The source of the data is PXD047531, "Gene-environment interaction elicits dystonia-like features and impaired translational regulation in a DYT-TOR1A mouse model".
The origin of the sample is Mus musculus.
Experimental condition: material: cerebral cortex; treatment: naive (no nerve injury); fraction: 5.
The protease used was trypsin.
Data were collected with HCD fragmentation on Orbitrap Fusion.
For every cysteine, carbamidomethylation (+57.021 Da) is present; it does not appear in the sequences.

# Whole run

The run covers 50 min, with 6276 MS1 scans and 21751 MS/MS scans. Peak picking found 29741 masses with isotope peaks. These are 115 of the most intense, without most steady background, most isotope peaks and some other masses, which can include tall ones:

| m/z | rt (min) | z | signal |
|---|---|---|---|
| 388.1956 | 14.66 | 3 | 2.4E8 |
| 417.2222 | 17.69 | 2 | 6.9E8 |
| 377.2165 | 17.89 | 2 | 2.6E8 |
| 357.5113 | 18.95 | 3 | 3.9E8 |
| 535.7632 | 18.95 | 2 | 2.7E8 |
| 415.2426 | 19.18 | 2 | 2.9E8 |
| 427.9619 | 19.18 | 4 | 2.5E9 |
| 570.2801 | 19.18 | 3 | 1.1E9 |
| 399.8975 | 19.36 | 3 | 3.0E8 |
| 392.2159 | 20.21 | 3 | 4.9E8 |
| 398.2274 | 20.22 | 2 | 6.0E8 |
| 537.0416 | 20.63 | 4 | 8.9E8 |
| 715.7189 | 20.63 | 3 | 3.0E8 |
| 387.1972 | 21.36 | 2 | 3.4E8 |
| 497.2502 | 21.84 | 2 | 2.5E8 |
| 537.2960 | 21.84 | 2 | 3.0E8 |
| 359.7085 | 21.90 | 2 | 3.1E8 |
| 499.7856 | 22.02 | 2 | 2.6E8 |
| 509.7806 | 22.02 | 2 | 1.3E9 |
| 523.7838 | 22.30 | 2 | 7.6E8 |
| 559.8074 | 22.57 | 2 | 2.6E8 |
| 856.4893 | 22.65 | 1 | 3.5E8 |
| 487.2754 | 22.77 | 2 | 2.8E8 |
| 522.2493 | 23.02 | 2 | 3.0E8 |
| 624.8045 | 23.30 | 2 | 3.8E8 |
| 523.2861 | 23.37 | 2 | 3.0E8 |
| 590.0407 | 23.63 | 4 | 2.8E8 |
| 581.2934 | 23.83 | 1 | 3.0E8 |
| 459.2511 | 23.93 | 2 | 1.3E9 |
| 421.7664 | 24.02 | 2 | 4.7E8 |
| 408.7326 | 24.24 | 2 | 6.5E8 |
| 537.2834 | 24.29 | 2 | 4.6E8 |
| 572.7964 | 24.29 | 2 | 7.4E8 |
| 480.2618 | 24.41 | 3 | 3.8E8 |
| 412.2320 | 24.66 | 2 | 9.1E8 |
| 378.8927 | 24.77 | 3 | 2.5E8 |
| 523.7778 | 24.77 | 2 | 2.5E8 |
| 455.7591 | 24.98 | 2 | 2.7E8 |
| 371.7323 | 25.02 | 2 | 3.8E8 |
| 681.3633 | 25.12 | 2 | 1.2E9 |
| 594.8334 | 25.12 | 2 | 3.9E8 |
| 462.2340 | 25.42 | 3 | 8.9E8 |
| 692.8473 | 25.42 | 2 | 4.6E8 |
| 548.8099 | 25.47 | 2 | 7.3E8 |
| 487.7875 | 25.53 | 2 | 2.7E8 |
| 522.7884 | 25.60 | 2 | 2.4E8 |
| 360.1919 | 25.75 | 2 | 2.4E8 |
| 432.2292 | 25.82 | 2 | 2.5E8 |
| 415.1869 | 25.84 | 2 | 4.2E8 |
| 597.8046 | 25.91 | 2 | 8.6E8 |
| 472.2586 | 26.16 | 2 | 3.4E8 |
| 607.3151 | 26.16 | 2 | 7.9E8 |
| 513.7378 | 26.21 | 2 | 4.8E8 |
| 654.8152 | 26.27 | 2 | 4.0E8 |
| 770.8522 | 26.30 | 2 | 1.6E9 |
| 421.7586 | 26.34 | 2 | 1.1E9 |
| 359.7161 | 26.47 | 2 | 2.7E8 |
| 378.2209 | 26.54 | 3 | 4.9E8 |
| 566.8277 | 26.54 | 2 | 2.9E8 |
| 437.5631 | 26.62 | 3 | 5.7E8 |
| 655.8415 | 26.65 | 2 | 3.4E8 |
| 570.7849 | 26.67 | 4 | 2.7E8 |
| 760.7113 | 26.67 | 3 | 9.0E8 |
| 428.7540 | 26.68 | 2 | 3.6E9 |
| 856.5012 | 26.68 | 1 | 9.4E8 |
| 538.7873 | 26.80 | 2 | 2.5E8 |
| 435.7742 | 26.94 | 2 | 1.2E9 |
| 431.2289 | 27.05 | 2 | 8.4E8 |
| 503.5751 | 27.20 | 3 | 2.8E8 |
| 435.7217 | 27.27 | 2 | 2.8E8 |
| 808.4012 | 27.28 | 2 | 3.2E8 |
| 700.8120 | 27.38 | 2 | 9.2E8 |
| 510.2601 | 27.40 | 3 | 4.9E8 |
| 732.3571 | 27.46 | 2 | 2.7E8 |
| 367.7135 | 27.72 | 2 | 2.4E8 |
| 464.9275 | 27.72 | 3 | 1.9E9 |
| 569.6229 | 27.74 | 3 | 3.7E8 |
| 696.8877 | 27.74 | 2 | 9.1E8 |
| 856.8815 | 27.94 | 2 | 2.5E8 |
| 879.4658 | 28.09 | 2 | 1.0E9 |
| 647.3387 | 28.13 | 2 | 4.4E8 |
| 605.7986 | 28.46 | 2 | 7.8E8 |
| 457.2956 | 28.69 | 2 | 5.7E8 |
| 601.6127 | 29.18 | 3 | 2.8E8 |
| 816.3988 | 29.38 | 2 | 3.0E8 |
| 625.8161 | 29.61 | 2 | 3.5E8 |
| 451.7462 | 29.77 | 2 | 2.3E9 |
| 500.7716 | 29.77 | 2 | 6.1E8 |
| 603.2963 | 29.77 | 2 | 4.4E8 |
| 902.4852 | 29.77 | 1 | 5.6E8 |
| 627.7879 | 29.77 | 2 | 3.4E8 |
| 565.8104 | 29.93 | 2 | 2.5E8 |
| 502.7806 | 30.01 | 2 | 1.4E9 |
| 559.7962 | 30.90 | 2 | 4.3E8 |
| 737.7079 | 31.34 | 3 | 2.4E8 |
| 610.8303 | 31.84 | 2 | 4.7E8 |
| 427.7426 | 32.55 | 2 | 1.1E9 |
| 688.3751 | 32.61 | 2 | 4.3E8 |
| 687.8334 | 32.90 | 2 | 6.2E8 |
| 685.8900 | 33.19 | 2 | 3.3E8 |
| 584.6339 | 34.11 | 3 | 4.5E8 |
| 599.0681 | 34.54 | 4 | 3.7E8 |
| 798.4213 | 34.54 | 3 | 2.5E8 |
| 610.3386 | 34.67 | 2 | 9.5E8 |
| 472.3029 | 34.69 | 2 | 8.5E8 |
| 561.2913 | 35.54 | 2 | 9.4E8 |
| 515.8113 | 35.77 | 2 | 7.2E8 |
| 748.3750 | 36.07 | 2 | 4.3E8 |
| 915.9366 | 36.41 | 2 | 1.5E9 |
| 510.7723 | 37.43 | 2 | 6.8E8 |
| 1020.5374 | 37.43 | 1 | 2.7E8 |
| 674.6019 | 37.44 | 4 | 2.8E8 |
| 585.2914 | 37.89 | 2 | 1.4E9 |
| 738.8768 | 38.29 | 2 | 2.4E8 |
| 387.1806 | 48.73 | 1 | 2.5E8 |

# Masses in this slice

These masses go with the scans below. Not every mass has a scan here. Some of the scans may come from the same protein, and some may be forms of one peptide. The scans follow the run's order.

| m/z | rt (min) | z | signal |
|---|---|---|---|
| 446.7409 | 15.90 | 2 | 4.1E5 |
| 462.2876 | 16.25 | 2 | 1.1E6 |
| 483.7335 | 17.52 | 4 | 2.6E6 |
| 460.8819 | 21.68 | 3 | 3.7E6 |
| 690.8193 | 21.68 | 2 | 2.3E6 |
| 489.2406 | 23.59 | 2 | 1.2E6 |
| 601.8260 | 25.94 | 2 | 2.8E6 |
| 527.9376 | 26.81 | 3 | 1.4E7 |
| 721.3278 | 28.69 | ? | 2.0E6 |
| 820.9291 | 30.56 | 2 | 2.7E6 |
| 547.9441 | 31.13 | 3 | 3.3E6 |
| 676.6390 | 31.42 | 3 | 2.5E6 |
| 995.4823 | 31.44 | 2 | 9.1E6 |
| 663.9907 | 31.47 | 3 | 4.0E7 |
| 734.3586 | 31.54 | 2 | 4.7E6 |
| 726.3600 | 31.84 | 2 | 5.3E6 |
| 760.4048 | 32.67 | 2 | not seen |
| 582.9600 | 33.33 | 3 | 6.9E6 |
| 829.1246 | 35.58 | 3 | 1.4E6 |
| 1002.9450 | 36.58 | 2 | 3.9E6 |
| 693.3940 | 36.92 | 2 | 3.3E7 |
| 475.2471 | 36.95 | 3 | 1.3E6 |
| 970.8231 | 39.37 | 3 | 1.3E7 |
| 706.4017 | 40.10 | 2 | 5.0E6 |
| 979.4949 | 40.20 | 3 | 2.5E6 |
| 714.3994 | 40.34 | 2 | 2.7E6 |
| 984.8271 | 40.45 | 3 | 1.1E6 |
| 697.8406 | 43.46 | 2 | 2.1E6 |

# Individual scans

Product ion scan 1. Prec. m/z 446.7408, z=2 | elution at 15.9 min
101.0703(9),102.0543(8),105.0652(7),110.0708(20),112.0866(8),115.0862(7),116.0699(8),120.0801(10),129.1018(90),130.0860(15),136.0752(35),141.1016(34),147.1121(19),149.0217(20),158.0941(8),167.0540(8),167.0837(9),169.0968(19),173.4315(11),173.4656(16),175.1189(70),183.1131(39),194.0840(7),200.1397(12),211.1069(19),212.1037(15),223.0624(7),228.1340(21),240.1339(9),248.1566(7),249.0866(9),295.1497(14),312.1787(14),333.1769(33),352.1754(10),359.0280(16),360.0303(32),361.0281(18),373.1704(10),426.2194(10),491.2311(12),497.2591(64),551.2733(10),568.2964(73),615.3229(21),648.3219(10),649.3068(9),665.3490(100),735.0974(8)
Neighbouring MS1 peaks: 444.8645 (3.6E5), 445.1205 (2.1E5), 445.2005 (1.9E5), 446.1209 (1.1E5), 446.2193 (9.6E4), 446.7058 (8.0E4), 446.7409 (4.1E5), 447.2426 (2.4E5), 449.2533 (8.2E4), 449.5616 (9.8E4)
Assignment: LNPAANHR
Chance of being right: 99%
Runners-up: none found
Protein: Glycerophosphodiester phosphodiesterase 1 (Gde1, Q9JL56)
Interpreted peaks: 110.0708 [imm H] | 112.0866 [imm R-NH3] | 141.1016 [int PA-CO] | 158.0941 [y1-NH3] | 169.0968 [int PA] | 175.1189 [y1] | 200.1397 [a2] | 211.1069 [b2-NH3] | 212.1037 [int NP] | 228.1340 [b2] | 240.1339 [int PAA] | 295.1497 [y2-NH3] | 312.1787 [y2] | 333.1769 [y6 2+] | 426.2194 [y3] | 497.2591 [y4] | 551.2733 [y5-NH3] | 568.2964 [y5] | 648.3219 [y6-NH3] | 665.3490 [y6]

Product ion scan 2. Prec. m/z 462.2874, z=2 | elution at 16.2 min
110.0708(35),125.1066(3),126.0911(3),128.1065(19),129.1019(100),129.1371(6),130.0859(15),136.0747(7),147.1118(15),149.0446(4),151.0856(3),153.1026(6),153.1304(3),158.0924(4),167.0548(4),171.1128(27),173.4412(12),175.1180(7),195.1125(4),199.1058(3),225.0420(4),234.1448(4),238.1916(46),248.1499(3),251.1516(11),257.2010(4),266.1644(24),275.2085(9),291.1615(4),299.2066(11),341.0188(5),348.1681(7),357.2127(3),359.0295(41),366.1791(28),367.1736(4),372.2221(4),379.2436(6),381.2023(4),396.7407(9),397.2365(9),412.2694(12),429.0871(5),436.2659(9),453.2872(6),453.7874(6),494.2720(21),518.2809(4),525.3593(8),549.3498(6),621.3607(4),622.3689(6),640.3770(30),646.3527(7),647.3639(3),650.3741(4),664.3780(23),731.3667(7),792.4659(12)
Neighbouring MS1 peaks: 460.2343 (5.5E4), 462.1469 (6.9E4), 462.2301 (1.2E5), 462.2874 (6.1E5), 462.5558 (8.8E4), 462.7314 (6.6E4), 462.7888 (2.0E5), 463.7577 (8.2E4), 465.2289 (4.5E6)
Assignment: no confident match

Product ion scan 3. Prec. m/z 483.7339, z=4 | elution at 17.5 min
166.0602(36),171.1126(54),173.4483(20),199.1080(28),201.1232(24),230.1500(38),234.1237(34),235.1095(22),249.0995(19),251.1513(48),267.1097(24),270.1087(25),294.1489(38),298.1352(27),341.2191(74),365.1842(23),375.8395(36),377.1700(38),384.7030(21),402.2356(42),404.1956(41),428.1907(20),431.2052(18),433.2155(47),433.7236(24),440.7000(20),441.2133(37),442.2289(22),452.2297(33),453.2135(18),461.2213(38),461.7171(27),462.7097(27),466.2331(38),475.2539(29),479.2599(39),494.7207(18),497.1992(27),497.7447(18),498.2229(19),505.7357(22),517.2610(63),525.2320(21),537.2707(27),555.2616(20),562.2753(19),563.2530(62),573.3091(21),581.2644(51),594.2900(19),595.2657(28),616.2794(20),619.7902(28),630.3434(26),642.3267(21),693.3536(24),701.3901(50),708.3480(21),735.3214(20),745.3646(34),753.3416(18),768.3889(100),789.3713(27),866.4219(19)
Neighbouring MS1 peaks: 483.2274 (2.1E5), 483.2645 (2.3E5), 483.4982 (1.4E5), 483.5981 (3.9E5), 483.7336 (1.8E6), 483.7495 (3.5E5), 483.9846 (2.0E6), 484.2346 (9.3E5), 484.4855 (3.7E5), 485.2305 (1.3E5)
Assignment: LHERGDASKEDIDTAM[Oxidation]K
Chance of being right: 99%
Runners-up: none found
Protein: Hydroxyacyl-coenzyme A dehydrogenase, mitochondrial (Hadh, Q61425)
Interpreted peaks: 230.1500 [y2-CH4SO] | 251.1513 [b2] | 294.1489 [y2] | 365.1842 [y3] | 402.2356 [y4-CH4SO] | 466.2331 [y4] | 517.2610 [y5-CH4SO] | 562.2753 [b10 2+] | 563.2530 [y5-H2O] | 581.2644 [y5] | 619.7902 [b11 2+] | 630.3434 [y6-CH4SO] | 708.3480 [b6] | 866.4219 [b8]

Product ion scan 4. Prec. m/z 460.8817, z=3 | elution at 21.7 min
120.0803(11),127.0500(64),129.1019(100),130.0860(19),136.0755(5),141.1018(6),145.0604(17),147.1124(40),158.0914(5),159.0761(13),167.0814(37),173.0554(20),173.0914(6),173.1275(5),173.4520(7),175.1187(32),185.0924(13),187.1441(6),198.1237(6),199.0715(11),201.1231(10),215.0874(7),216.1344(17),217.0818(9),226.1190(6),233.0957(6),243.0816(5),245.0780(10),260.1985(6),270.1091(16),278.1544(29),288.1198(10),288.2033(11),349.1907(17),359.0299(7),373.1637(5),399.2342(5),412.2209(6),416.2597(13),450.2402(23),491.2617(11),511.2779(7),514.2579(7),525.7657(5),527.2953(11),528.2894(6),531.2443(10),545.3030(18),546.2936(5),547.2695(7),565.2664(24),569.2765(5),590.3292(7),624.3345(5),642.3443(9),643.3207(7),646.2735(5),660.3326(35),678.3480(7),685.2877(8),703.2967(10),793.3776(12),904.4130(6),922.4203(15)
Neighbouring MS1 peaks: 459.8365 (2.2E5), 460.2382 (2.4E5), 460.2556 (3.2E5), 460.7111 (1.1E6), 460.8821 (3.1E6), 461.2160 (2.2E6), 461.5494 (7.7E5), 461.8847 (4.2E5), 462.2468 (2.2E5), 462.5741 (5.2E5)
Assignment: GDASKEDIDTAMK
Chance of being right: 99%
Runners-up: none found
Protein: Hydroxyacyl-coenzyme A dehydrogenase, mitochondrial (Hadh, Q61425)
Interpreted peaks: 129.1019 [y1-H2O] | 130.0860 [y1-NH3] | 145.0604 [a2] | 147.1124 [y1] | 173.0554 [b2] | 270.1091 [int DTA-H2O] | 278.1544 [y2] | 288.1198 [int DTA] | 349.1907 [y3] | 450.2402 [y4] | 525.7657 [y9 2+] | 565.2664 [y5] | 569.2765 [y10 2+] | 660.3326 [y6-H2O] | 678.3480 [y6] | 685.2877 [b7-H2O] | 703.2967 [b7] | 793.3776 [y7] | 904.4130 [y8-H2O] | 922.4203 [y8]

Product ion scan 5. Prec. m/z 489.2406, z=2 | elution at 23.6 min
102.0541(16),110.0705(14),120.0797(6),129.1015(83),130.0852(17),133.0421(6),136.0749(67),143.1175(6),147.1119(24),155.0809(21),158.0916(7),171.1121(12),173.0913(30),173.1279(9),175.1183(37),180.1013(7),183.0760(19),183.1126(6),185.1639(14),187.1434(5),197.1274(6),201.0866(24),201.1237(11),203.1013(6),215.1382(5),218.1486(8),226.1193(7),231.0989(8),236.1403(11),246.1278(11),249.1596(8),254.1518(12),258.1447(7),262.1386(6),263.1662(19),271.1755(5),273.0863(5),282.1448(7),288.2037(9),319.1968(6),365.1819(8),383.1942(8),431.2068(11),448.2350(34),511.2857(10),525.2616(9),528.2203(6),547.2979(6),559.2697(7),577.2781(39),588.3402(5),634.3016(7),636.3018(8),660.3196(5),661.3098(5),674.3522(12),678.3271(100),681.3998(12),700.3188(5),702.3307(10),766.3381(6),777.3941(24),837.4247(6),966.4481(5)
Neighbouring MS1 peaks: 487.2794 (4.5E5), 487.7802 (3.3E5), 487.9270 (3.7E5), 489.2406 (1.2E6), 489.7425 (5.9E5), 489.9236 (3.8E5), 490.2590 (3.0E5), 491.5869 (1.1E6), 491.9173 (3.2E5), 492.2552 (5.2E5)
Assignment: EAVTECLR
Chance of being right: 99%
Runners-up: none found
Protein: Glycerophosphodiester phosphodiesterase 1 (Gde1, Q9JL56)
Interpreted peaks: 102.0541 [a1] | 133.0421 [imm C(cam)] | 143.1175 [int AV-CO] | 158.0916 [y1-NH3] | 171.1121 [int AV] | 173.0913 [a2] | 173.1279 [int VT-CO] | 175.1183 [y1] | 183.0760 [b2-H2O] | 183.1126 [int VT-H2O] | 201.0866 [b2] | 201.1237 [int VT] | 203.1013 [int TE-CO] | 231.0989 [int TE] | 271.1755 [y2-NH3] | 282.1448 [b3-H2O] | 288.2037 [y2] | 383.1942 [b4-H2O] | 431.2068 [y3-NH3] | 448.2350 [y3] | 559.2697 [y4-H2O] | 577.2781 [y4] | 660.3196 [y5-H2O] | 678.3271 [y5] | 777.3941 [y6]

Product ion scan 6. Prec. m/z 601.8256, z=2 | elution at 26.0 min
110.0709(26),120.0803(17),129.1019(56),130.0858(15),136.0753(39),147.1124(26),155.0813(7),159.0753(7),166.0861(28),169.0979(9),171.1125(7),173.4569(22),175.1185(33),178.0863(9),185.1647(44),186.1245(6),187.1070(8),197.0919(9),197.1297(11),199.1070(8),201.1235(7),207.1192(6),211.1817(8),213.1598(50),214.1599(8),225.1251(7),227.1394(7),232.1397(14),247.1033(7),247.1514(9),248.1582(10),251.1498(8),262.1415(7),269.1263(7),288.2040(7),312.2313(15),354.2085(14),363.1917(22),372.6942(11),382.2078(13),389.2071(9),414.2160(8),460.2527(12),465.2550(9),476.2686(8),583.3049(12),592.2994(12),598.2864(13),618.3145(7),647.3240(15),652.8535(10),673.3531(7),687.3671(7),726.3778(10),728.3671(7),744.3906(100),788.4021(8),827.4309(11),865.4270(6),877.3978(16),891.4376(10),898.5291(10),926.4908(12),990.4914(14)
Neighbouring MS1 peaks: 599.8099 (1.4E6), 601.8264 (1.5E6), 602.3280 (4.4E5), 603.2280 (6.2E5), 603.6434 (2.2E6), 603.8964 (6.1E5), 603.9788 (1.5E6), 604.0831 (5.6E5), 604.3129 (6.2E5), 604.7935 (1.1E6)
Assignment: IVVM[Oxidation]PGGGITDK
Chance of being right: 99%
Runners-up: none found
Protein: Copper homeostasis protein cutC homolog (Cutc, Q9D8X1)
Interpreted peaks: 129.1019 [y1-H2O] | 130.0858 [y1-NH3] | 147.1124 [y1] | 185.1647 [a2] | 213.1598 [b2] | 262.1415 [y2] | 269.1263 [int PGGG] | 312.2313 [b3] | 363.1917 [y3] | 372.6942 [y8 2+] | 382.2078 [int PGGGI] | 476.2686 [y4] | 647.3240 [y7] | 726.3778 [y8-H2O] | 744.3906 [y8] | 827.4309 [y9-CH4SO] | 891.4376 [y9] | 926.4908 [y10-CH4SO] | 990.4914 [y10]

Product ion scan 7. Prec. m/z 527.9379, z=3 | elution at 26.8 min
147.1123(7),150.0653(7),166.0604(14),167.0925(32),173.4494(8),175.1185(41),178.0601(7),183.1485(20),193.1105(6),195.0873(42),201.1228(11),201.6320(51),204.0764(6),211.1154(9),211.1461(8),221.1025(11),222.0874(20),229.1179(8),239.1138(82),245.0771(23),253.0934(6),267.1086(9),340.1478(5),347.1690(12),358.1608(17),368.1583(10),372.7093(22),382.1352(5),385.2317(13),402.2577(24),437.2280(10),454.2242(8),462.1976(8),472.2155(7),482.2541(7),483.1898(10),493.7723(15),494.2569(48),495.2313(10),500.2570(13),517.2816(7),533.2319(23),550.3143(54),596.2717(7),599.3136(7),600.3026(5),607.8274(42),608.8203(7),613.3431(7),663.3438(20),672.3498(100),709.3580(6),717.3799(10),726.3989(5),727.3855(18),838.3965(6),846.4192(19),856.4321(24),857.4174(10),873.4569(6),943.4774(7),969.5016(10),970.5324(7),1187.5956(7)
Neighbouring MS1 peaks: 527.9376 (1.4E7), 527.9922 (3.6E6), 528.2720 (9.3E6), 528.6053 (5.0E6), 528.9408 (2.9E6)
Assignment: THEDILENLDARR
Chance of being right: 99%
Runners-up: none found
Protein: 3-mercaptopyruvate sulfurtransferase (Mpst, Q99J99)
Interpreted peaks: 175.1185 [y1] | 201.1228 [int DI-CO] | 201.6320 [y3 2+] | 211.1154 [a2] | 221.1025 [b2-H2O] | 229.1179 [int DI] | 239.1138 [b2] | 245.0771 [int ED] | 267.1086 [int HE] | 340.1478 [int EDI-H2O] | 358.1608 [int EDI] | 368.1583 [b3] | 372.7093 [y6 2+] | 382.1352 [int HED] | 385.2317 [y3-NH3] | 402.2577 [y3] | 437.2280 [y7 2+] | 483.1898 [b4] | 493.7723 [y8 2+] | 494.2569 [y12 3+] | 500.2570 [y4-NH3] | 517.2816 [y4] | 550.3143 [y9 2+] | 596.2717 [b5] | 599.3136 [y10-NH3 2+] | 607.8274 [y10 2+] | 613.3431 [y5-NH3] | 663.3438 [y11-H2O 2+] | 672.3498 [y11 2+] | 709.3580 [b6] | 726.3989 [y6-H2O] | 727.3855 [y6-NH3] | 838.3965 [b7] | 856.4321 [y7-NH3] | 873.4569 [y7] | 969.5016 [y8-NH3]

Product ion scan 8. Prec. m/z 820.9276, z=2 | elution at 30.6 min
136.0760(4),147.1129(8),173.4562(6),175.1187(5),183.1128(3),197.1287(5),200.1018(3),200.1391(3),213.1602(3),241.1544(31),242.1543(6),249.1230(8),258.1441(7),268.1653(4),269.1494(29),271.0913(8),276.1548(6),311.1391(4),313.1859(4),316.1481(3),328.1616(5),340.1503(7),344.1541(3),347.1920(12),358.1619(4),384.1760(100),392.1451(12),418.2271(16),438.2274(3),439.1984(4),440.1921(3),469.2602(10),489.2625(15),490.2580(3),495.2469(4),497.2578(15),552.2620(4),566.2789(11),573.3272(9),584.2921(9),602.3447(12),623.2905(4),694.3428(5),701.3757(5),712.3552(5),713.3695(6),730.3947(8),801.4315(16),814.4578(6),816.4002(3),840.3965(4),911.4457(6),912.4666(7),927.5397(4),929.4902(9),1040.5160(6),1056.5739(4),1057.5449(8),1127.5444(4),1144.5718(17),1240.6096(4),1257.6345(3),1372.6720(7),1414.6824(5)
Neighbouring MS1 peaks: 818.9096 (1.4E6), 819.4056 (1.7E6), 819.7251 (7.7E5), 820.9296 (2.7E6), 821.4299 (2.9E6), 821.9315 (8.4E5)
Assignment: [Delta:H(2)C(2)]-IEDLSQQAQLAAAEK
Chance of being right: 90%
Runners-up: none found
Protein: Nascent polypeptide-associated complex subunit alpha (Naca, Q60817)
Interpreted peaks: 147.1129 [y1] | 200.1018 [int QA] | 241.1544 [a2] | 258.1441 [y2-H2O] | 269.1494 [b2] | 276.1548 [y2] | 313.1859 [int AQL] | 316.1481 [int DLS] | 328.1616 [int QQA] | 340.1503 [int EDL-H2O] | 344.1541 [int SQQ] | 347.1920 [y3] | 358.1619 [int EDL] | 384.1760 [b3] | 418.2271 [y4] | 469.2602 [a4] | 489.2625 [y5] | 497.2578 [b4] | 566.2789 [b5-H2O] | 584.2921 [b5] | 602.3447 [y6] | 694.3428 [b6-H2O] | 712.3552 [b6] | 713.3695 [y7-NH3] | 801.4315 [y8] | 840.3965 [b7] | 911.4457 [b8] | 912.4666 [y9-NH3] | 929.4902 [y9] | 1057.5449 [y10]

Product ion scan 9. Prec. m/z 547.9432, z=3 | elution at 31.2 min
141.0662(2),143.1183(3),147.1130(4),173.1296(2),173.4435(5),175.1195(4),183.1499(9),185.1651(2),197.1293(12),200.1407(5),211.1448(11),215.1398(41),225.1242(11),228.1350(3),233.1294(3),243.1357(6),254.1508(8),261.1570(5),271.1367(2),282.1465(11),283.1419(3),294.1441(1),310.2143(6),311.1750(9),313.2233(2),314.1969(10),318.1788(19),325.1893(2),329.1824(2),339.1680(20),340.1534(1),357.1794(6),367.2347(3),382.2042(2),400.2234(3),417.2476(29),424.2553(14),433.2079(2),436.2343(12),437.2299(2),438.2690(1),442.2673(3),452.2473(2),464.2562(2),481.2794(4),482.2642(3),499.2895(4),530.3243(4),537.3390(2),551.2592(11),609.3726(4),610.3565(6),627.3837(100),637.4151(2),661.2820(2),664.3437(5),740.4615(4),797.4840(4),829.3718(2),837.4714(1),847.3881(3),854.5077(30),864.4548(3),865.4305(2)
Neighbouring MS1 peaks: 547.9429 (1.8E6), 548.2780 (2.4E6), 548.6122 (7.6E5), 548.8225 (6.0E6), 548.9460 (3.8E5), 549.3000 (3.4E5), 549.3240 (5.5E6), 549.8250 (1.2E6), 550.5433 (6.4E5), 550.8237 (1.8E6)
Assignment: [Acetyl]-AFGHHSVSLLDGGFR
Chance of being right: 35%
Runners-up: something unlisted, probability 65%
Protein: 3-mercaptopyruvate sulfurtransferase (Mpst, Q99J99), if the peptide is right
Interpreted peaks: 175.1195 [y1] | 233.1294 [a2] | 340.1534 [b6 2+] | 433.2079 [b8 2+] | 436.2343 [y4] | 482.2642 [y9 2+] | 551.2592 [y5] | 661.2820 [b6-H2O] | 664.3437 [y6] | 847.3881 [b8-H2O] | 864.4548 [y8]

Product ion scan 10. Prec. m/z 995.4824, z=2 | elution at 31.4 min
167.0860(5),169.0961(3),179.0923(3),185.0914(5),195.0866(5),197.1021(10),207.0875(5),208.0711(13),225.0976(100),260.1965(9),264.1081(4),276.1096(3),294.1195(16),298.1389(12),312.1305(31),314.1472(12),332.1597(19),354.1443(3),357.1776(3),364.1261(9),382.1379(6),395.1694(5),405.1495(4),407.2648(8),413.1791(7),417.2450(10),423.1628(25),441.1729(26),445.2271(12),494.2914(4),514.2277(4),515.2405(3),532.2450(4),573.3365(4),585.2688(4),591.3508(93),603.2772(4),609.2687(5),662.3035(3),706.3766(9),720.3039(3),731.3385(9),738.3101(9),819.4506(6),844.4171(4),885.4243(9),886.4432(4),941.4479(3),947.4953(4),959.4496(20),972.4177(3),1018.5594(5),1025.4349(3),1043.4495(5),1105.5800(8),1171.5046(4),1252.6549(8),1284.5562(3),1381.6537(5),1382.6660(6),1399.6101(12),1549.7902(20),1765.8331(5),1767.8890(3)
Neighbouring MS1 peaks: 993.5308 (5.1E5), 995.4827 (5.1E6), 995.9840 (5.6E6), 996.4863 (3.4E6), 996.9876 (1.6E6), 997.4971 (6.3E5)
Assignment: SHSEPAEFSAQLDPSFIK
Chance of being right: 99%
Runners-up: none found
Protein: 3-mercaptopyruvate sulfurtransferase (Mpst, Q99J99)
Interpreted peaks: 169.0961 [int PA] | 185.0914 [int PS] | 197.1021 [a2] | 207.0875 [b2-H2O] | 225.0976 [b2] | 260.1965 [y2] | 294.1195 [b3-H2O] | 298.1389 [int EPA] | 312.1305 [b3] | 314.1472 [int PSF-H2O] | 332.1597 [int PSF] | 357.1776 [int QLD] | 407.2648 [y3] | 413.1791 [a4] | 423.1628 [b4-H2O] | 441.1729 [b4] | 494.2914 [y4] | 573.3365 [y5-H2O] | 591.3508 [y5] | 603.2772 [int PAEFSA] | 609.2687 [b6] | 706.3766 [y6] | 720.3039 [b7-H2O] | 738.3101 [b7] | 819.4506 [y7] | 972.4177 [b9] | 1018.5594 [y9] | 1025.4349 [b10-H2O] | 1043.4495 [b10] | 1105.5800 [y10] | 1171.5046 [b11] | 1252.6549 [y11] | 1399.6101 [b13] | 1549.7902 [y14]

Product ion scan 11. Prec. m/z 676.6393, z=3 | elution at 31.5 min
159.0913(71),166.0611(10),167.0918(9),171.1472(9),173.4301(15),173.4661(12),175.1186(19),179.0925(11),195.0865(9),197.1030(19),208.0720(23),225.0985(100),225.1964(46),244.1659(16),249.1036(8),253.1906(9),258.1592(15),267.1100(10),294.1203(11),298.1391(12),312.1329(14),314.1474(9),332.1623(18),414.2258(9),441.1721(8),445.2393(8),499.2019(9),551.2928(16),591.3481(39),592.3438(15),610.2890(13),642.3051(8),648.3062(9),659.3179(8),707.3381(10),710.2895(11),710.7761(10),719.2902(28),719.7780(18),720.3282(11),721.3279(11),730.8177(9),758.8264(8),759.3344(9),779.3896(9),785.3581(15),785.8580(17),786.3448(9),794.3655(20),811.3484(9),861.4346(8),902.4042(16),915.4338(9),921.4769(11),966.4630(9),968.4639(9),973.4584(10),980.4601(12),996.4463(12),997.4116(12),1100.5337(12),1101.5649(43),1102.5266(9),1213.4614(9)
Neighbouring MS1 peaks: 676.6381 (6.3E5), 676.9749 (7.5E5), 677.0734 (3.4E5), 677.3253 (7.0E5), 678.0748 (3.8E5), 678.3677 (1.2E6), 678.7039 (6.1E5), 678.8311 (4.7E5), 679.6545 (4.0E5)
Assignment: no confident match

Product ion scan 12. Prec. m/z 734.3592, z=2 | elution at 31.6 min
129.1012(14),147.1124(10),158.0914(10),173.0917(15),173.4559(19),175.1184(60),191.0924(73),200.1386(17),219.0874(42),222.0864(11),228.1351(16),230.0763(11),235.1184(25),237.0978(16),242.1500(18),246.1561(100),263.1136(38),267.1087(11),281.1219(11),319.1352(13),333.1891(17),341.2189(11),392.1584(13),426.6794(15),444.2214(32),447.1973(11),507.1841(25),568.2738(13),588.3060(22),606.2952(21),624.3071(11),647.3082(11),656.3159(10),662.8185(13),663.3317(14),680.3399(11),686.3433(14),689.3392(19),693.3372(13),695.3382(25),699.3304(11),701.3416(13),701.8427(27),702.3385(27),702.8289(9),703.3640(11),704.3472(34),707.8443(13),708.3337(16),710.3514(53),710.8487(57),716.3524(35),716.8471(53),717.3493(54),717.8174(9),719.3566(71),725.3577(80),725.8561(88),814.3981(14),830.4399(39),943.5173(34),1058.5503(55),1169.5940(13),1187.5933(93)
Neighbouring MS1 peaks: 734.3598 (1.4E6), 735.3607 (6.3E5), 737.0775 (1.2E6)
Assignment: [Acetyl]-THEDILENLDAR
Chance of being right: 90%
Runners-up: none found
Protein: 3-mercaptopyruvate sulfurtransferase (Mpst, Q99J99)
Interpreted peaks: 158.0914 [y1-NH3] | 175.1184 [y1] | 200.1386 [int NL-CO] | 228.1351 [int NL] | 246.1561 [y2] | 263.1136 [b2-H2O] | 267.1087 [int HE] | 281.1219 [b2] | 392.1584 [b3-H2O] | 507.1841 [b4-H2O] | 588.3060 [y5] | 647.3082 [b11 2+] | 662.8185 [y11 2+] | 699.3304 [y6-H2O] | 717.3493 [y6] | 725.3577 [precursor-H2O 2+] | 725.8561 [precursor-NH3 2+] | 830.4399 [y7] | 943.5173 [y8] | 1058.5503 [y9] | 1169.5940 [y10-H2O] | 1187.5933 [y10]

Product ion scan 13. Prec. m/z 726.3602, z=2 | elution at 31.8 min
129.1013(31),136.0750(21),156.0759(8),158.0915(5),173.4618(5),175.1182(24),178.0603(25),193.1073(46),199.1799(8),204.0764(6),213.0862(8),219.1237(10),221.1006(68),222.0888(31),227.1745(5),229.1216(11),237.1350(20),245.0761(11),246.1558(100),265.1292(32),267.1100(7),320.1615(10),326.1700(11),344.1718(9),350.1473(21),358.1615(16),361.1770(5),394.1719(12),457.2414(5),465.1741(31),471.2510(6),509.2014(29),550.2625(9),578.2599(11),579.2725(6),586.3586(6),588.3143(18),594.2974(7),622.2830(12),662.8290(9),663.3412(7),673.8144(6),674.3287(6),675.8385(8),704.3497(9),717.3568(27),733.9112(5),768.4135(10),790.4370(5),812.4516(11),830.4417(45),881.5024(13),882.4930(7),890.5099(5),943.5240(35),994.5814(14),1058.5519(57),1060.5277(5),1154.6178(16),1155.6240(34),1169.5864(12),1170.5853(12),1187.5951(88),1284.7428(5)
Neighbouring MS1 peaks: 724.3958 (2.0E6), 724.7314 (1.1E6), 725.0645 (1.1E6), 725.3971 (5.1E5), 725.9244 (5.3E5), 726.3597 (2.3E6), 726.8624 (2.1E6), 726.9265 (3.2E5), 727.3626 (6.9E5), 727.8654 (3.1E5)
Relative to scan 12, this peptide measures about 16.00 Da lighter. Recurring here: scan 12's y2, y5, y6, y7, y8, y9, y10 and y11 2+. Moved by the same mass: scan 12's b2 to 265.1292.
Assignment: [Delta:H(2)C(2)]-THEDILENLDAR
Chance of being right: 85%
Runners-up: something unlisted, probability 15%
Protein: 3-mercaptopyruvate sulfurtransferase (Mpst, Q99J99)
Interpreted peaks: 158.0915 [y1-NH3] | 175.1182 [y1] | 199.1799 [int IL-CO] | 227.1745 [int IL] | 237.1350 [a2] | 245.0761 [int ED] | 246.1558 [y2] | 265.1292 [b2] | 267.1100 [int HE] | 358.1615 [int EDI] | 361.1770 [y3] | 394.1719 [b3] | 457.2414 [y4-NH3] | 509.2014 [b4] | 588.3143 [y5] | 594.2974 [y10 2+] | 622.2830 [b5] | 662.8290 [y11 2+] | 717.3568 [y6] | 830.4417 [y7] | 943.5240 [y8] | 1058.5519 [y9] | 1169.5864 [y10-H2O] | 1170.5853 [y10-NH3] | 1187.5951 [y10]

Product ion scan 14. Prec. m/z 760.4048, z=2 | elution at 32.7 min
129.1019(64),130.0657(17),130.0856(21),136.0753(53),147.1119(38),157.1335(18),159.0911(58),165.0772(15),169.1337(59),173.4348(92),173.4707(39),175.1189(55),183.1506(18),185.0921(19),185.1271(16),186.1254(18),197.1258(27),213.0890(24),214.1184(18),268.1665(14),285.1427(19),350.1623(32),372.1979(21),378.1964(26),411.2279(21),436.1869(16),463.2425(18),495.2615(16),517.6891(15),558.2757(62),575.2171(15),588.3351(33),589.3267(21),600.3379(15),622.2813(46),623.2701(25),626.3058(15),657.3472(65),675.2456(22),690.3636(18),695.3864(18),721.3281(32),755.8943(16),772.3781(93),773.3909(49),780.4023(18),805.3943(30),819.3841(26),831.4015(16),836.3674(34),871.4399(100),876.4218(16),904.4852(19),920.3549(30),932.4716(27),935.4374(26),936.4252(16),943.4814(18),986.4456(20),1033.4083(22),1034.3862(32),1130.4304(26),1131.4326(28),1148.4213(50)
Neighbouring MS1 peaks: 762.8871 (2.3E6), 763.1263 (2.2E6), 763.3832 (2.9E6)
Assignment: unknown

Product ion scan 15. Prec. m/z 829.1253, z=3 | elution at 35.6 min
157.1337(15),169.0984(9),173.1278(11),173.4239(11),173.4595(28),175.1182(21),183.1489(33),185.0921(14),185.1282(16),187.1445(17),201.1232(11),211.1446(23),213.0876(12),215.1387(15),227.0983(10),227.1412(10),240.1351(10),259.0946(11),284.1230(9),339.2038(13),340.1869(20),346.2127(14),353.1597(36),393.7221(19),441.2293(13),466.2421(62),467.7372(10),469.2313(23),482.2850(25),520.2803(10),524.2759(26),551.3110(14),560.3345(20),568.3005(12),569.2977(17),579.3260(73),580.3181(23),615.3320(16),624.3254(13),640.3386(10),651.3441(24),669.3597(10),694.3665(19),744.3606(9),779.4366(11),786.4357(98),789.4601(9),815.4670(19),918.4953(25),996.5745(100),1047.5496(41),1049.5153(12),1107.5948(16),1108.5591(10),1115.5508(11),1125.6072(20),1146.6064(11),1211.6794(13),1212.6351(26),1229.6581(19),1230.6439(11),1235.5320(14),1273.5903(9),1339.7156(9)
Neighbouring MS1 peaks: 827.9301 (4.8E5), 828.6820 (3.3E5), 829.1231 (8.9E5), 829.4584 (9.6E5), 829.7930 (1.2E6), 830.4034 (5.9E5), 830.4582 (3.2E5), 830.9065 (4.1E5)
Assignment: SQHIIPLEEVTLEPLPETLQAK
Chance of being right: 99%
Runners-up: none found
Protein: Pleckstrin homology domain-containing family F member 1 (Plekhf1, Q3TB82)
Interpreted peaks: 183.1489 [int IP-CO] | 187.1445 [int TL-CO] | 201.1232 [y2-NH3] | 211.1446 [int IP] | 215.1387 [int TL] | 259.0946 [int EE] | 340.1869 [int PLE] | 346.2127 [y3] | 353.1597 [b3] | 393.7221 [y7 2+] | 466.2421 [b4] | 469.2313 [int PLEE] | 524.2759 [b9 2+] | 560.3345 [y5] | 568.3005 [int PLEEV] | 579.3260 [b5] | 615.3320 [b11-H2O 2+] | 624.3254 [b11 2+] | 786.4357 [y7] | 789.4601 [b7] | 918.4953 [b8] | 996.5745 [y9] | 1047.5496 [b9] | 1107.5948 [y10-H2O] | 1125.6072 [y10] | 1146.6064 [b10] | 1229.6581 [b11-H2O] | 1230.6439 [b11-NH3]

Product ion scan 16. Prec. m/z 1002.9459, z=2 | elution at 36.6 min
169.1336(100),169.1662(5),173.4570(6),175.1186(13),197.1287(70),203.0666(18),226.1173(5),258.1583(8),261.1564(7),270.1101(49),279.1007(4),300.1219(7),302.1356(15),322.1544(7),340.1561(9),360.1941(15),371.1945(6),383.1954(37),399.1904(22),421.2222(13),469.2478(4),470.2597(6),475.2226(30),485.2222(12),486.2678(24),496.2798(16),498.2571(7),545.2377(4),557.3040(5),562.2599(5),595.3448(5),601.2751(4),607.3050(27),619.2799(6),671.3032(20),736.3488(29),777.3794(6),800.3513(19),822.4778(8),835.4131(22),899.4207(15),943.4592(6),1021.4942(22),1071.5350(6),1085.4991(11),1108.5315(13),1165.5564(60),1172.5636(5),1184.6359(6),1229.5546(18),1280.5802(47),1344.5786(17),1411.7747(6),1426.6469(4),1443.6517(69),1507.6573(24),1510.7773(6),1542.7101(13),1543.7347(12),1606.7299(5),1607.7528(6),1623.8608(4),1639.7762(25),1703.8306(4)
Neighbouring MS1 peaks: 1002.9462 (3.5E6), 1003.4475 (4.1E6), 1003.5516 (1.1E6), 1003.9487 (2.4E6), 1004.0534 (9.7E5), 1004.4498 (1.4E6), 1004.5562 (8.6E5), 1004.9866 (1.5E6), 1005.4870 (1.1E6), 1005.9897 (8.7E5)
Assignment: SDVPVYDGSWVEWYM[Oxidation]R
Chance of being right: 99%
Runners-up: none found
Protein: 3-mercaptopyruvate sulfurtransferase (Mpst, Q99J99)
Interpreted peaks: 175.1186 [y1] | 203.0666 [b2] | 258.1583 [y2-CH4SO] | 302.1356 [b3] | 322.1544 [y2] | 360.1941 [int PVY] | 371.1945 [a4] | 399.1904 [b4] | 421.2222 [y3-CH4SO] | 475.2226 [int PVYD] | 485.2222 [y3] | 498.2571 [b5] | 607.3050 [y4-CH4SO] | 619.2799 [int PVYDGS] | 671.3032 [y4] | 736.3488 [y5-CH4SO] | 800.3513 [y5] | 835.4131 [y6-CH4SO] | 899.4207 [y6] | 1021.4942 [y7-CH4SO] | 1085.4991 [y7] | 1108.5315 [y8-CH4SO] | 1165.5564 [y9-CH4SO] | 1229.5546 [y9] | 1280.5802 [y10-CH4SO] | 1344.5786 [y10] | 1443.6517 [y11-CH4SO] | 1507.6573 [y11] | 1542.7101 [y12-CH4SO] | 1606.7299 [y12] | 1639.7762 [y13-CH4SO]

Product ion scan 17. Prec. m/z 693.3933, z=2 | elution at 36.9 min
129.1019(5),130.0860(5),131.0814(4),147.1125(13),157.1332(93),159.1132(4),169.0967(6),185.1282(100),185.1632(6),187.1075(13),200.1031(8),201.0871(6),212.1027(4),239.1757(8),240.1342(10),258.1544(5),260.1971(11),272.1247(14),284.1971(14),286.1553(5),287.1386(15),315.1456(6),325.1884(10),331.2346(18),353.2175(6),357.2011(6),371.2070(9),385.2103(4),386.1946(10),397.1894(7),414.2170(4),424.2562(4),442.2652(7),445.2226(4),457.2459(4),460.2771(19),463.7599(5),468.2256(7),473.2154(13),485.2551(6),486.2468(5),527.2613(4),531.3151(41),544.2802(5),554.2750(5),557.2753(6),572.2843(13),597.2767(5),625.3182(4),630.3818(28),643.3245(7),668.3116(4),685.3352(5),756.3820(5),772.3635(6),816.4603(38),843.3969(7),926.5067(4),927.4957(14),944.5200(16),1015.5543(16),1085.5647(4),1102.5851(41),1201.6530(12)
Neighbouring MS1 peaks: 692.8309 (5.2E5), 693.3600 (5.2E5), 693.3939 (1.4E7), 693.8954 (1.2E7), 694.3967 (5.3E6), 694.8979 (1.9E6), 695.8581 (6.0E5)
Assignment: ALVSAQWVAEALK
Chance of being right: 99%
Runners-up: none found
Protein: 3-mercaptopyruvate sulfurtransferase (Mpst, Q99J99)
Interpreted peaks: 129.1019 [y1-H2O] | 130.0860 [y1-NH3] | 147.1125 [y1] | 157.1332 [a2] | 159.1132 [int VS-CO] | 169.0967 [int VS-H2O] | 185.1282 [b2] | 187.1075 [int VS] | 200.1031 [int AQ] | 201.0871 [int AE] | 260.1971 [y2] | 272.1247 [int AEA] | 284.1971 [b3] | 286.1553 [int WV] | 315.1456 [int QW] | 331.2346 [y3] | 353.2175 [b4-H2O] | 385.2103 [int AEAL] | 424.2562 [b5-H2O] | 442.2652 [b5] | 460.2771 [y4] | 463.7599 [y8-H2O 2+] | 473.2154 [int SAQW] | 531.3151 [y5] | 630.3818 [y6] | 816.4603 [y7] | 926.5067 [b9] | 927.4957 [y8-NH3] | 944.5200 [y8] | 1015.5543 [y9] | 1085.5647 [y10-NH3] | 1102.5851 [y10] | 1201.6530 [y11]

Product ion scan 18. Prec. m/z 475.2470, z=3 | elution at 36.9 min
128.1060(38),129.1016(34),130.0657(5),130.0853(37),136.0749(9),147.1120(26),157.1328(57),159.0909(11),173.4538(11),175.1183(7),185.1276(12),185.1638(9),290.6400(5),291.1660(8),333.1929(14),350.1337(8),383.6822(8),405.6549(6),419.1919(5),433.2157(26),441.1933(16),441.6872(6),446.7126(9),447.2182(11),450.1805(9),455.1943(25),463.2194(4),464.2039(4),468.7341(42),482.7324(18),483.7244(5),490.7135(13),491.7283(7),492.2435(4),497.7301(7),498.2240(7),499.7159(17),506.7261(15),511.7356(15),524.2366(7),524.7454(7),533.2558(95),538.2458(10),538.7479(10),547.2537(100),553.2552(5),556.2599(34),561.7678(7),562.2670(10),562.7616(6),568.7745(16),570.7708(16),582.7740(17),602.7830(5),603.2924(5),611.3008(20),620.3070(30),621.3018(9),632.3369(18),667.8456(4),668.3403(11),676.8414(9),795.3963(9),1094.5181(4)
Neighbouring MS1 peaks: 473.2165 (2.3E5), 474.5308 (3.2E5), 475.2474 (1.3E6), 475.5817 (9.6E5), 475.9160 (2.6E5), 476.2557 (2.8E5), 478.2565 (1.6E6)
Relative to scan 17, the neutral mass is about 37.95 Da heavier. The peaks in common include scan 17's b2 and y1. Shifted by that mass: scan 17's y4 to 498.2240, y6 to 668.3403.
Assignment: ALVSAQWVAEALK + a calcium ion in place of two protons (+37.947 Da) (site open)
Chance of being right: 90%
Runners-up: none found
Protein: 3-mercaptopyruvate sulfurtransferase (Mpst, Q99J99)
Interpreted peaks: 129.1016 [y1-H2O] | 130.0853 [y1-NH3] | 147.1120 [y1] | 157.1328 [a2] | 159.0909 [imm W] | 185.1276 [b2] | 419.1919 [y7-NH3 2+] | 482.7324 [y8-H2O 2+] | 491.7283 [y8 2+] | 498.2240 [y4] | 561.7678 [y10-H2O 2+] | 562.2670 [y10-NH3 2+] | 570.7708 [y10 2+] | 611.3008 [y11-H2O 2+] | 620.3070 [y11 2+] | 667.8456 [y12-H2O 2+] | 668.3403 [y6] | 676.8414 [y12 2+]

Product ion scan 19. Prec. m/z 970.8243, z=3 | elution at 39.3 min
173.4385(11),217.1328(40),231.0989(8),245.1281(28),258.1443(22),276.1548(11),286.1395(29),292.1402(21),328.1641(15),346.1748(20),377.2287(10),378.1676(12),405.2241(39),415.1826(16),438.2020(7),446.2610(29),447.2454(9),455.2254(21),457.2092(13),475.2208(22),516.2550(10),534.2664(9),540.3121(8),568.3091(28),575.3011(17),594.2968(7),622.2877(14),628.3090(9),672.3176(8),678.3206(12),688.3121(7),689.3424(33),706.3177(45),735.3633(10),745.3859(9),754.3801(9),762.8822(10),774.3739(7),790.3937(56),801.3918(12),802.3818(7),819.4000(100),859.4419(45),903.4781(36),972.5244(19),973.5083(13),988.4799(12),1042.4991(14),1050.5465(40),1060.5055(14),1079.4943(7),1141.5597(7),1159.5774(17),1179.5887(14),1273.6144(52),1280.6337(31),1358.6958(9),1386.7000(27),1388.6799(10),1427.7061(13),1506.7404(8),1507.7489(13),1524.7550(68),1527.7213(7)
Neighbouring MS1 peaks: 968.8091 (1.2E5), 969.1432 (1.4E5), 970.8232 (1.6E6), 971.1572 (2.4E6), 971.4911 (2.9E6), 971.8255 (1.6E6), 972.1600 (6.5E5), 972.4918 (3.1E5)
Assignment: DGIEPGHIPGSVNIPFTEFLTNEGLEK
Chance of being right: 99%
Runners-up: none found
Protein: 3-mercaptopyruvate sulfurtransferase (Mpst, Q99J99)
Interpreted peaks: 217.1328 [int PF-CO] | 231.0989 [int TE] | 245.1281 [int PF] | 258.1443 [a3] | 276.1548 [y2] | 286.1395 [b3] | 292.1402 [int PGH] | 328.1641 [int PFT-H2O] | 346.1748 [int PFT] | 378.1676 [int FTE] | 405.2241 [int PGHI] | 415.1826 [b4] | 446.2610 [y4] | 455.2254 [int PGSVN] | 475.2208 [int PFTE] | 568.3091 [int PGSVNI] | 575.3011 [y5] | 622.2877 [int PFTEF] | 628.3090 [b13-H2O 2+] | 672.3176 [y6-NH3] | 678.3206 [a7] | 689.3424 [y6] | 706.3177 [b7] | 762.8822 [y13 2+] | 790.3937 [y7] | 801.3918 [b8-H2O] | 819.4000 [b8] | 903.4781 [y8] | 1042.4991 [b11-H2O] | 1050.5465 [y9] | 1060.5055 [b11] | 1141.5597 [b12-H2O] | 1159.5774 [b12] | 1179.5887 [y10] | 1273.6144 [b13] | 1280.6337 [y11] | 1386.7000 [b14] | 1427.7061 [y12] | 1506.7404 [y13-H2O] | 1507.7489 [y13-H2O isotope] | 1524.7550 [y13]

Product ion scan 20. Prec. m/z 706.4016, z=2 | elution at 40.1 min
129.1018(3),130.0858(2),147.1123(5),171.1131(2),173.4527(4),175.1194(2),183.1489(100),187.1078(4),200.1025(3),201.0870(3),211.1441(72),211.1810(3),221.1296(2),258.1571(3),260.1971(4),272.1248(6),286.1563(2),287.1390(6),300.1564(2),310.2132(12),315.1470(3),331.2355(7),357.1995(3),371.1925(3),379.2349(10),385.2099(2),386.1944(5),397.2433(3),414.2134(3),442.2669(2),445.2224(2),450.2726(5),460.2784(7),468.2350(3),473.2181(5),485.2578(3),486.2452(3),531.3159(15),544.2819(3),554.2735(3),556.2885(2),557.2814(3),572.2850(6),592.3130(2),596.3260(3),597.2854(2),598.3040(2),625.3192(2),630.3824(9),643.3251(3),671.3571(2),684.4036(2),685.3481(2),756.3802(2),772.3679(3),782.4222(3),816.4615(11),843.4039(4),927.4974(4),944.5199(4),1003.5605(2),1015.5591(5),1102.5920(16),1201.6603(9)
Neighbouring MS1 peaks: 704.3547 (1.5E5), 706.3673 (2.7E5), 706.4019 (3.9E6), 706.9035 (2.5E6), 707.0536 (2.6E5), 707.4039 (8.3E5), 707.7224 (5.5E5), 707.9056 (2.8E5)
Against scan 17, this peptide measures about 26.02 Da heavier. Recurring here: scan 17's y4, y5, y6, y7, y8, y9, y10 and y11. Moved by the same mass: that scan's b2 to 211.1441, b3 to 310.2132.
Assignment: [Delta:H(2)C(2)]-ALVSAQWVAEALK
Chance of being right: 85%
Runners-up: something unlisted, probability 15%
Protein: 3-mercaptopyruvate sulfurtransferase (Mpst, Q99J99)
Interpreted peaks: 129.1018 [y1-H2O] | 130.0858 [y1-NH3] | 147.1123 [y1] | 171.1131 [int VA] | 183.1489 [a2] | 187.1078 [int VS] | 200.1025 [int AQ] | 201.0870 [int AE] | 211.1441 [b2] | 260.1971 [y2] | 272.1248 [int AEA] | 286.1563 [int WV] | 300.1564 [int VAE] | 310.2132 [b3] | 315.1470 [int QW] | 331.2355 [y3] | 371.1925 [int VAEA] | 379.2349 [b4-H2O] | 385.2099 [int AEAL] | 397.2433 [b4] | 414.2134 [int QWV] | 442.2669 [y4-H2O] | 450.2726 [b5-H2O] | 460.2784 [y4] | 473.2181 [int SAQW] | 531.3159 [y5] | 630.3824 [y6] | 782.4222 [b7] | 816.4615 [y7] | 927.4974 [y8-NH3] | 944.5199 [y8] | 1015.5591 [y9] | 1102.5920 [y10] | 1201.6603 [y11]

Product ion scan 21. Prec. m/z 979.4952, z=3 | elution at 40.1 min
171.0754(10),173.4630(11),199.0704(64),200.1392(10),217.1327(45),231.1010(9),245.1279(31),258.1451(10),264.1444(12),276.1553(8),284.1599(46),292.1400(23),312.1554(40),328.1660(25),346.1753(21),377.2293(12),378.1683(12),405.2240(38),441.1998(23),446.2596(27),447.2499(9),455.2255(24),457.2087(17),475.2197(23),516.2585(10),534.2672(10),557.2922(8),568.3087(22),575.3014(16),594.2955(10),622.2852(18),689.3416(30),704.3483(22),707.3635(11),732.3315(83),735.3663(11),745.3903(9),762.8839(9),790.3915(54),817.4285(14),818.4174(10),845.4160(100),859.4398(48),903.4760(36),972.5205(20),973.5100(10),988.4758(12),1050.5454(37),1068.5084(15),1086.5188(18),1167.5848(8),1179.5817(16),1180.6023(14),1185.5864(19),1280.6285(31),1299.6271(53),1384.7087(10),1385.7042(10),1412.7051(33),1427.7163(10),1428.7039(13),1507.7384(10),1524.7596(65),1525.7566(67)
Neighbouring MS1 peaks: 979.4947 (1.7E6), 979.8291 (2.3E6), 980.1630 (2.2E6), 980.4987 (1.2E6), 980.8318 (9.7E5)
Against scan 19, this peptide measures about 26.01 Da heavier. Shared peaks include scan 19's y7, y8, y9, y10, y11, y12, y13 and y13 2+. Moved by the same mass: scan 19's b3 to 312.1554, b4 to 441.1998, b7 to 732.3315, b8 to 845.4160, b11 to 1086.5188.
Assignment: [Delta:H(2)C(2)]-DGIEPGHIPGSVNIPFTEFLTNEGLEK
Chance of being right: 85%
Runners-up: something unlisted, probability 15%
Protein: 3-mercaptopyruvate sulfurtransferase (Mpst, Q99J99)
Interpreted peaks: 171.0754 [a2] | 199.0704 [b2] | 217.1327 [int PF-CO] | 245.1279 [int PF] | 258.1451 [y2-H2O] | 276.1553 [y2] | 284.1599 [a3] | 292.1400 [int PGH] | 312.1554 [b3] | 328.1660 [int PFT-H2O] | 346.1753 [int PFT] | 378.1683 [int FTE] | 405.2240 [int PGHI] | 441.1998 [b4] | 446.2596 [y4] | 455.2255 [int PGSVN] | 475.2197 [int PFTE] | 557.2922 [y5-H2O] | 568.3087 [int PGSVNI] | 575.3014 [y5] | 622.2852 [int PFTEF] | 689.3416 [y6] | 732.3315 [b7] | 735.3663 [int PFTEFL] | 762.8839 [y13 2+] | 790.3915 [y7] | 845.4160 [b8] | 903.4760 [y8] | 1050.5454 [y9] | 1068.5084 [b11-H2O] | 1086.5188 [b11] | 1167.5848 [b12-H2O] | 1179.5817 [y10] | 1185.5864 [b12] | 1280.6285 [y11] | 1299.6271 [b13] | 1412.7051 [b14] | 1427.7163 [y12] | 1507.7384 [y13-NH3] | 1524.7596 [y13] | 1525.7566 [y13 isotope]

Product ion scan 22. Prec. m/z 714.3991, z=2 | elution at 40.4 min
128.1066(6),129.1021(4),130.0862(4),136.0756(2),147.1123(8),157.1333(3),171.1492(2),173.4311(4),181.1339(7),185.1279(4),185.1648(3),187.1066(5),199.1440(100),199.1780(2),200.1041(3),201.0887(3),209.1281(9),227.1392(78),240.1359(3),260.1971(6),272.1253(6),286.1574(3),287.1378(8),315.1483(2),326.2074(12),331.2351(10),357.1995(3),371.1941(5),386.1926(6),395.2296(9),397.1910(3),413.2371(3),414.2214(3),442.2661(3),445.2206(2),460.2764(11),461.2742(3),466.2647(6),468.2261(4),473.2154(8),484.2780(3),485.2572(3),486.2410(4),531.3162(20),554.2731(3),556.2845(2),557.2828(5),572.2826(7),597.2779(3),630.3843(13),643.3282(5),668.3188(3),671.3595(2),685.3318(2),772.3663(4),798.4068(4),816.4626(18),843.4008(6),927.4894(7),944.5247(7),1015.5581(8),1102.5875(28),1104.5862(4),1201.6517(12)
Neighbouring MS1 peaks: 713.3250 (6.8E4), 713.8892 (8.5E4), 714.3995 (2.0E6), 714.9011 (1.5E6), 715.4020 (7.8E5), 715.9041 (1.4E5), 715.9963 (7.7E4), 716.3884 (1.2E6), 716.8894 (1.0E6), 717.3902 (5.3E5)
Relative to scan 17, the neutral mass is about 42.01 Da heavier. Recurring here: scan 17's y4, y5, y6, y7, y8, y9, y10 and y11. Moved by the same mass: that scan's b2 to 227.1392, b3 to 326.2074, b5 to 484.2780.
Assignment: [Acetyl]-ALVSAQWVAEALK
Chance of being right: 85%
Runners-up: something unlisted, probability 15%
Protein: 3-mercaptopyruvate sulfurtransferase (Mpst, Q99J99)
Interpreted peaks: 129.1021 [y1-H2O] | 130.0862 [y1-NH3] | 147.1123 [y1] | 157.1333 [int AL-CO] | 185.1279 [int AL] | 187.1066 [int VS] | 199.1440 [a2] | 200.1041 [int AQ] | 201.0887 [int AE] | 209.1281 [b2-H2O] | 227.1392 [b2] | 260.1971 [y2] | 272.1253 [int AEA] | 286.1574 [int WV] | 287.1378 [int SAQ] | 315.1483 [int QW] | 326.2074 [b3] | 331.2351 [y3] | 371.1941 [int VAEA] | 395.2296 [b4-H2O] | 413.2371 [b4] | 442.2661 [y4-H2O] | 460.2764 [y4] | 466.2647 [b5-H2O] | 473.2154 [int SAQW] | 484.2780 [b5] | 531.3162 [y5] | 630.3843 [y6] | 798.4068 [b7] | 816.4626 [y7] | 927.4894 [y8-NH3] | 944.5247 [y8] | 1015.5581 [y9] | 1102.5875 [y10] | 1201.6517 [y11]

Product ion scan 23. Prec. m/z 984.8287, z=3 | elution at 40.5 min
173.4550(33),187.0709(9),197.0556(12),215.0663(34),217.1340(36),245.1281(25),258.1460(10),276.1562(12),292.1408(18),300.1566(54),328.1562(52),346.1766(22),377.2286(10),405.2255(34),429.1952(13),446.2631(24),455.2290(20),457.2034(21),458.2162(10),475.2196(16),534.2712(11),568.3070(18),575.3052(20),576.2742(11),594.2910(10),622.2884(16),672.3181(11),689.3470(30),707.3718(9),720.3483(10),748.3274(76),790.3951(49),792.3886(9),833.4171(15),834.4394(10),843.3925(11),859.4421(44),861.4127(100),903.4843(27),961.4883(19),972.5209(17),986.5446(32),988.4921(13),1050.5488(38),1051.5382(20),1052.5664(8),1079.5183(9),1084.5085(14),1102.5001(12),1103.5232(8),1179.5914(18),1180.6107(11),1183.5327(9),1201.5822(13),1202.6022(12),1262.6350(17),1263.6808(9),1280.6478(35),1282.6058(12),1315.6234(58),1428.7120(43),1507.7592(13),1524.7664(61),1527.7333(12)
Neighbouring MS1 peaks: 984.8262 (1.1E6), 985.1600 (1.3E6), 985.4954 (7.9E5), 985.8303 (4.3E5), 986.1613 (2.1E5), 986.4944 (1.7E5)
Relative to scan 19, the neutral mass is about 42.01 Da heavier. The peaks in common include that scan's y5, y6, y7, y8, y9, y10, y11 and y13. Shifted by that mass: that scan's b7 to 748.3274, b8 to 861.4127, b12 to 1201.5822, b13 to 1315.6234, b14 to 1428.7120.
Assignment: [Acetyl]-DGIEPGHIPGSVNIPFTEFLTNEGLEK
Chance of being right: 70%
Runners-up: something unlisted, probability 30%
Protein: 3-mercaptopyruvate sulfurtransferase (Mpst, Q99J99), if the peptide is right
Interpreted peaks: 187.0709 [a2] | 197.0556 [b2-H2O] | 215.0663 [b2] | 217.1340 [int PF-CO] | 245.1281 [int PF] | 258.1460 [y2-H2O] | 276.1562 [y2] | 292.1408 [int PGH] | 300.1566 [a3] | 346.1766 [int PFT] | 405.2255 [int PGHI] | 446.2631 [y4] | 455.2290 [int PGSVN] | 475.2196 [int PFTE] | 568.3070 [int PGSVNI] | 575.3052 [y5] | 622.2884 [int PFTEF] | 672.3181 [y6-NH3] | 689.3470 [y6] | 748.3274 [b7] | 790.3951 [y7] | 833.4171 [a8] | 843.3925 [b8-H2O] | 861.4127 [b8] | 903.4843 [y8] | 1050.5488 [y9] | 1084.5085 [b11-H2O] | 1179.5914 [y10] | 1201.5822 [b12] | 1262.6350 [y11-H2O] | 1280.6478 [y11] | 1282.6058 [b24 2+] | 1315.6234 [b13] | 1428.7120 [b14] | 1507.7592 [b15-H2O] | 1524.7664 [y13]

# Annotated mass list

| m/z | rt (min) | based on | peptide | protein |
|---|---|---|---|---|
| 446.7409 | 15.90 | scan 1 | LNPAANHR | Gde1 |
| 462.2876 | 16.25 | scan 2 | unknown | - |
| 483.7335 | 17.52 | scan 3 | LHERGDASKEDIDTAM[Oxidation]K | Hadh |
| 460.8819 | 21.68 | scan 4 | GDASKEDIDTAMK | Hadh |
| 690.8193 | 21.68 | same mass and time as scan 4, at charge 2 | GDASKEDIDTAMK | Hadh |
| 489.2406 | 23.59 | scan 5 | EAVTECLR | Gde1 |
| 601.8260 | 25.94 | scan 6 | IVVM[Oxidation]PGGGITDK | Cutc |
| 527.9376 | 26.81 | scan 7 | THEDILENLDARR | Mpst |
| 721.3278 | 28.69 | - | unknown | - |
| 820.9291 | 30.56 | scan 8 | [Delta:H(2)C(2)]-IEDLSQQAQLAAAEK | Naca |
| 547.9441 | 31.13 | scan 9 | [Acetyl]-AFGHHSVSLLDGGFR (only a guess) | Mpst, if the peptide is right |
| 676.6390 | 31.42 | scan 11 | unknown | - |
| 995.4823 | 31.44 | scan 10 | SHSEPAEFSAQLDPSFIK | Mpst |
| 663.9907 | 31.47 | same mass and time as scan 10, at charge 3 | SHSEPAEFSAQLDPSFIK | Mpst |
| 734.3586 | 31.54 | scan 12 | [Acetyl]-THEDILENLDAR | Mpst |
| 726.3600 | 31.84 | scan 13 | [Delta:H(2)C(2)]-THEDILENLDAR | Mpst |
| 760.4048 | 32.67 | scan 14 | unknown | - |
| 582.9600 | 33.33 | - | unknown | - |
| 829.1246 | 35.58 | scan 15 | SQHIIPLEEVTLEPLPETLQAK | Plekhf1 |
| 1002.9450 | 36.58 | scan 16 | SDVPVYDGSWVEWYM[Oxidation]R | Mpst |
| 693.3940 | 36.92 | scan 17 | ALVSAQWVAEALK | Mpst |
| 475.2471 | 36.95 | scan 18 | ALVSAQWVAEALK plus a calcium ion in place of two protons (+37.947 Da), site not determined | Mpst |
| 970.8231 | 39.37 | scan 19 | DGIEPGHIPGSVNIPFTEFLTNEGLEK | Mpst |
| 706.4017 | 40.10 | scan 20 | [Delta:H(2)C(2)]-ALVSAQWVAEALK | Mpst |
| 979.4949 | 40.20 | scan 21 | [Delta:H(2)C(2)]-DGIEPGHIPGSVNIPFTEFLTNEGLEK | Mpst |
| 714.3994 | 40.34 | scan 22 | [Acetyl]-ALVSAQWVAEALK | Mpst |
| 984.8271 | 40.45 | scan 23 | [Acetyl]-DGIEPGHIPGSVNIPFTEFLTNEGLEK (uncertain) | Mpst, if the peptide is right |
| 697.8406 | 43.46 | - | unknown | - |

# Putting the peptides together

- Scans 1 and 5: 2 peptides of Glycerophosphodiester phosphodiesterase 1 (Gde1, Q9JL56). These scans cover residues 137-144 and 159-166 of its 331 residues.
- Scans 3 and 4: 2 peptides of Hydroxyacyl-coenzyme A dehydrogenase, mitochondrial (Hadh, Q61425). These scans cover residues 233-249 of its 314 residues.
- Scans 7, 10, 12, 13, 16, 17, 18, 19, 20, 21 and 22: 6 peptides of 3-mercaptopyruvate sulfurtransferase (Mpst, Q99J99). These scans cover residues 9-21, 147-177, 198-224 and 267-282 of its 297 residues. Scans 9 and 23 may belong here too.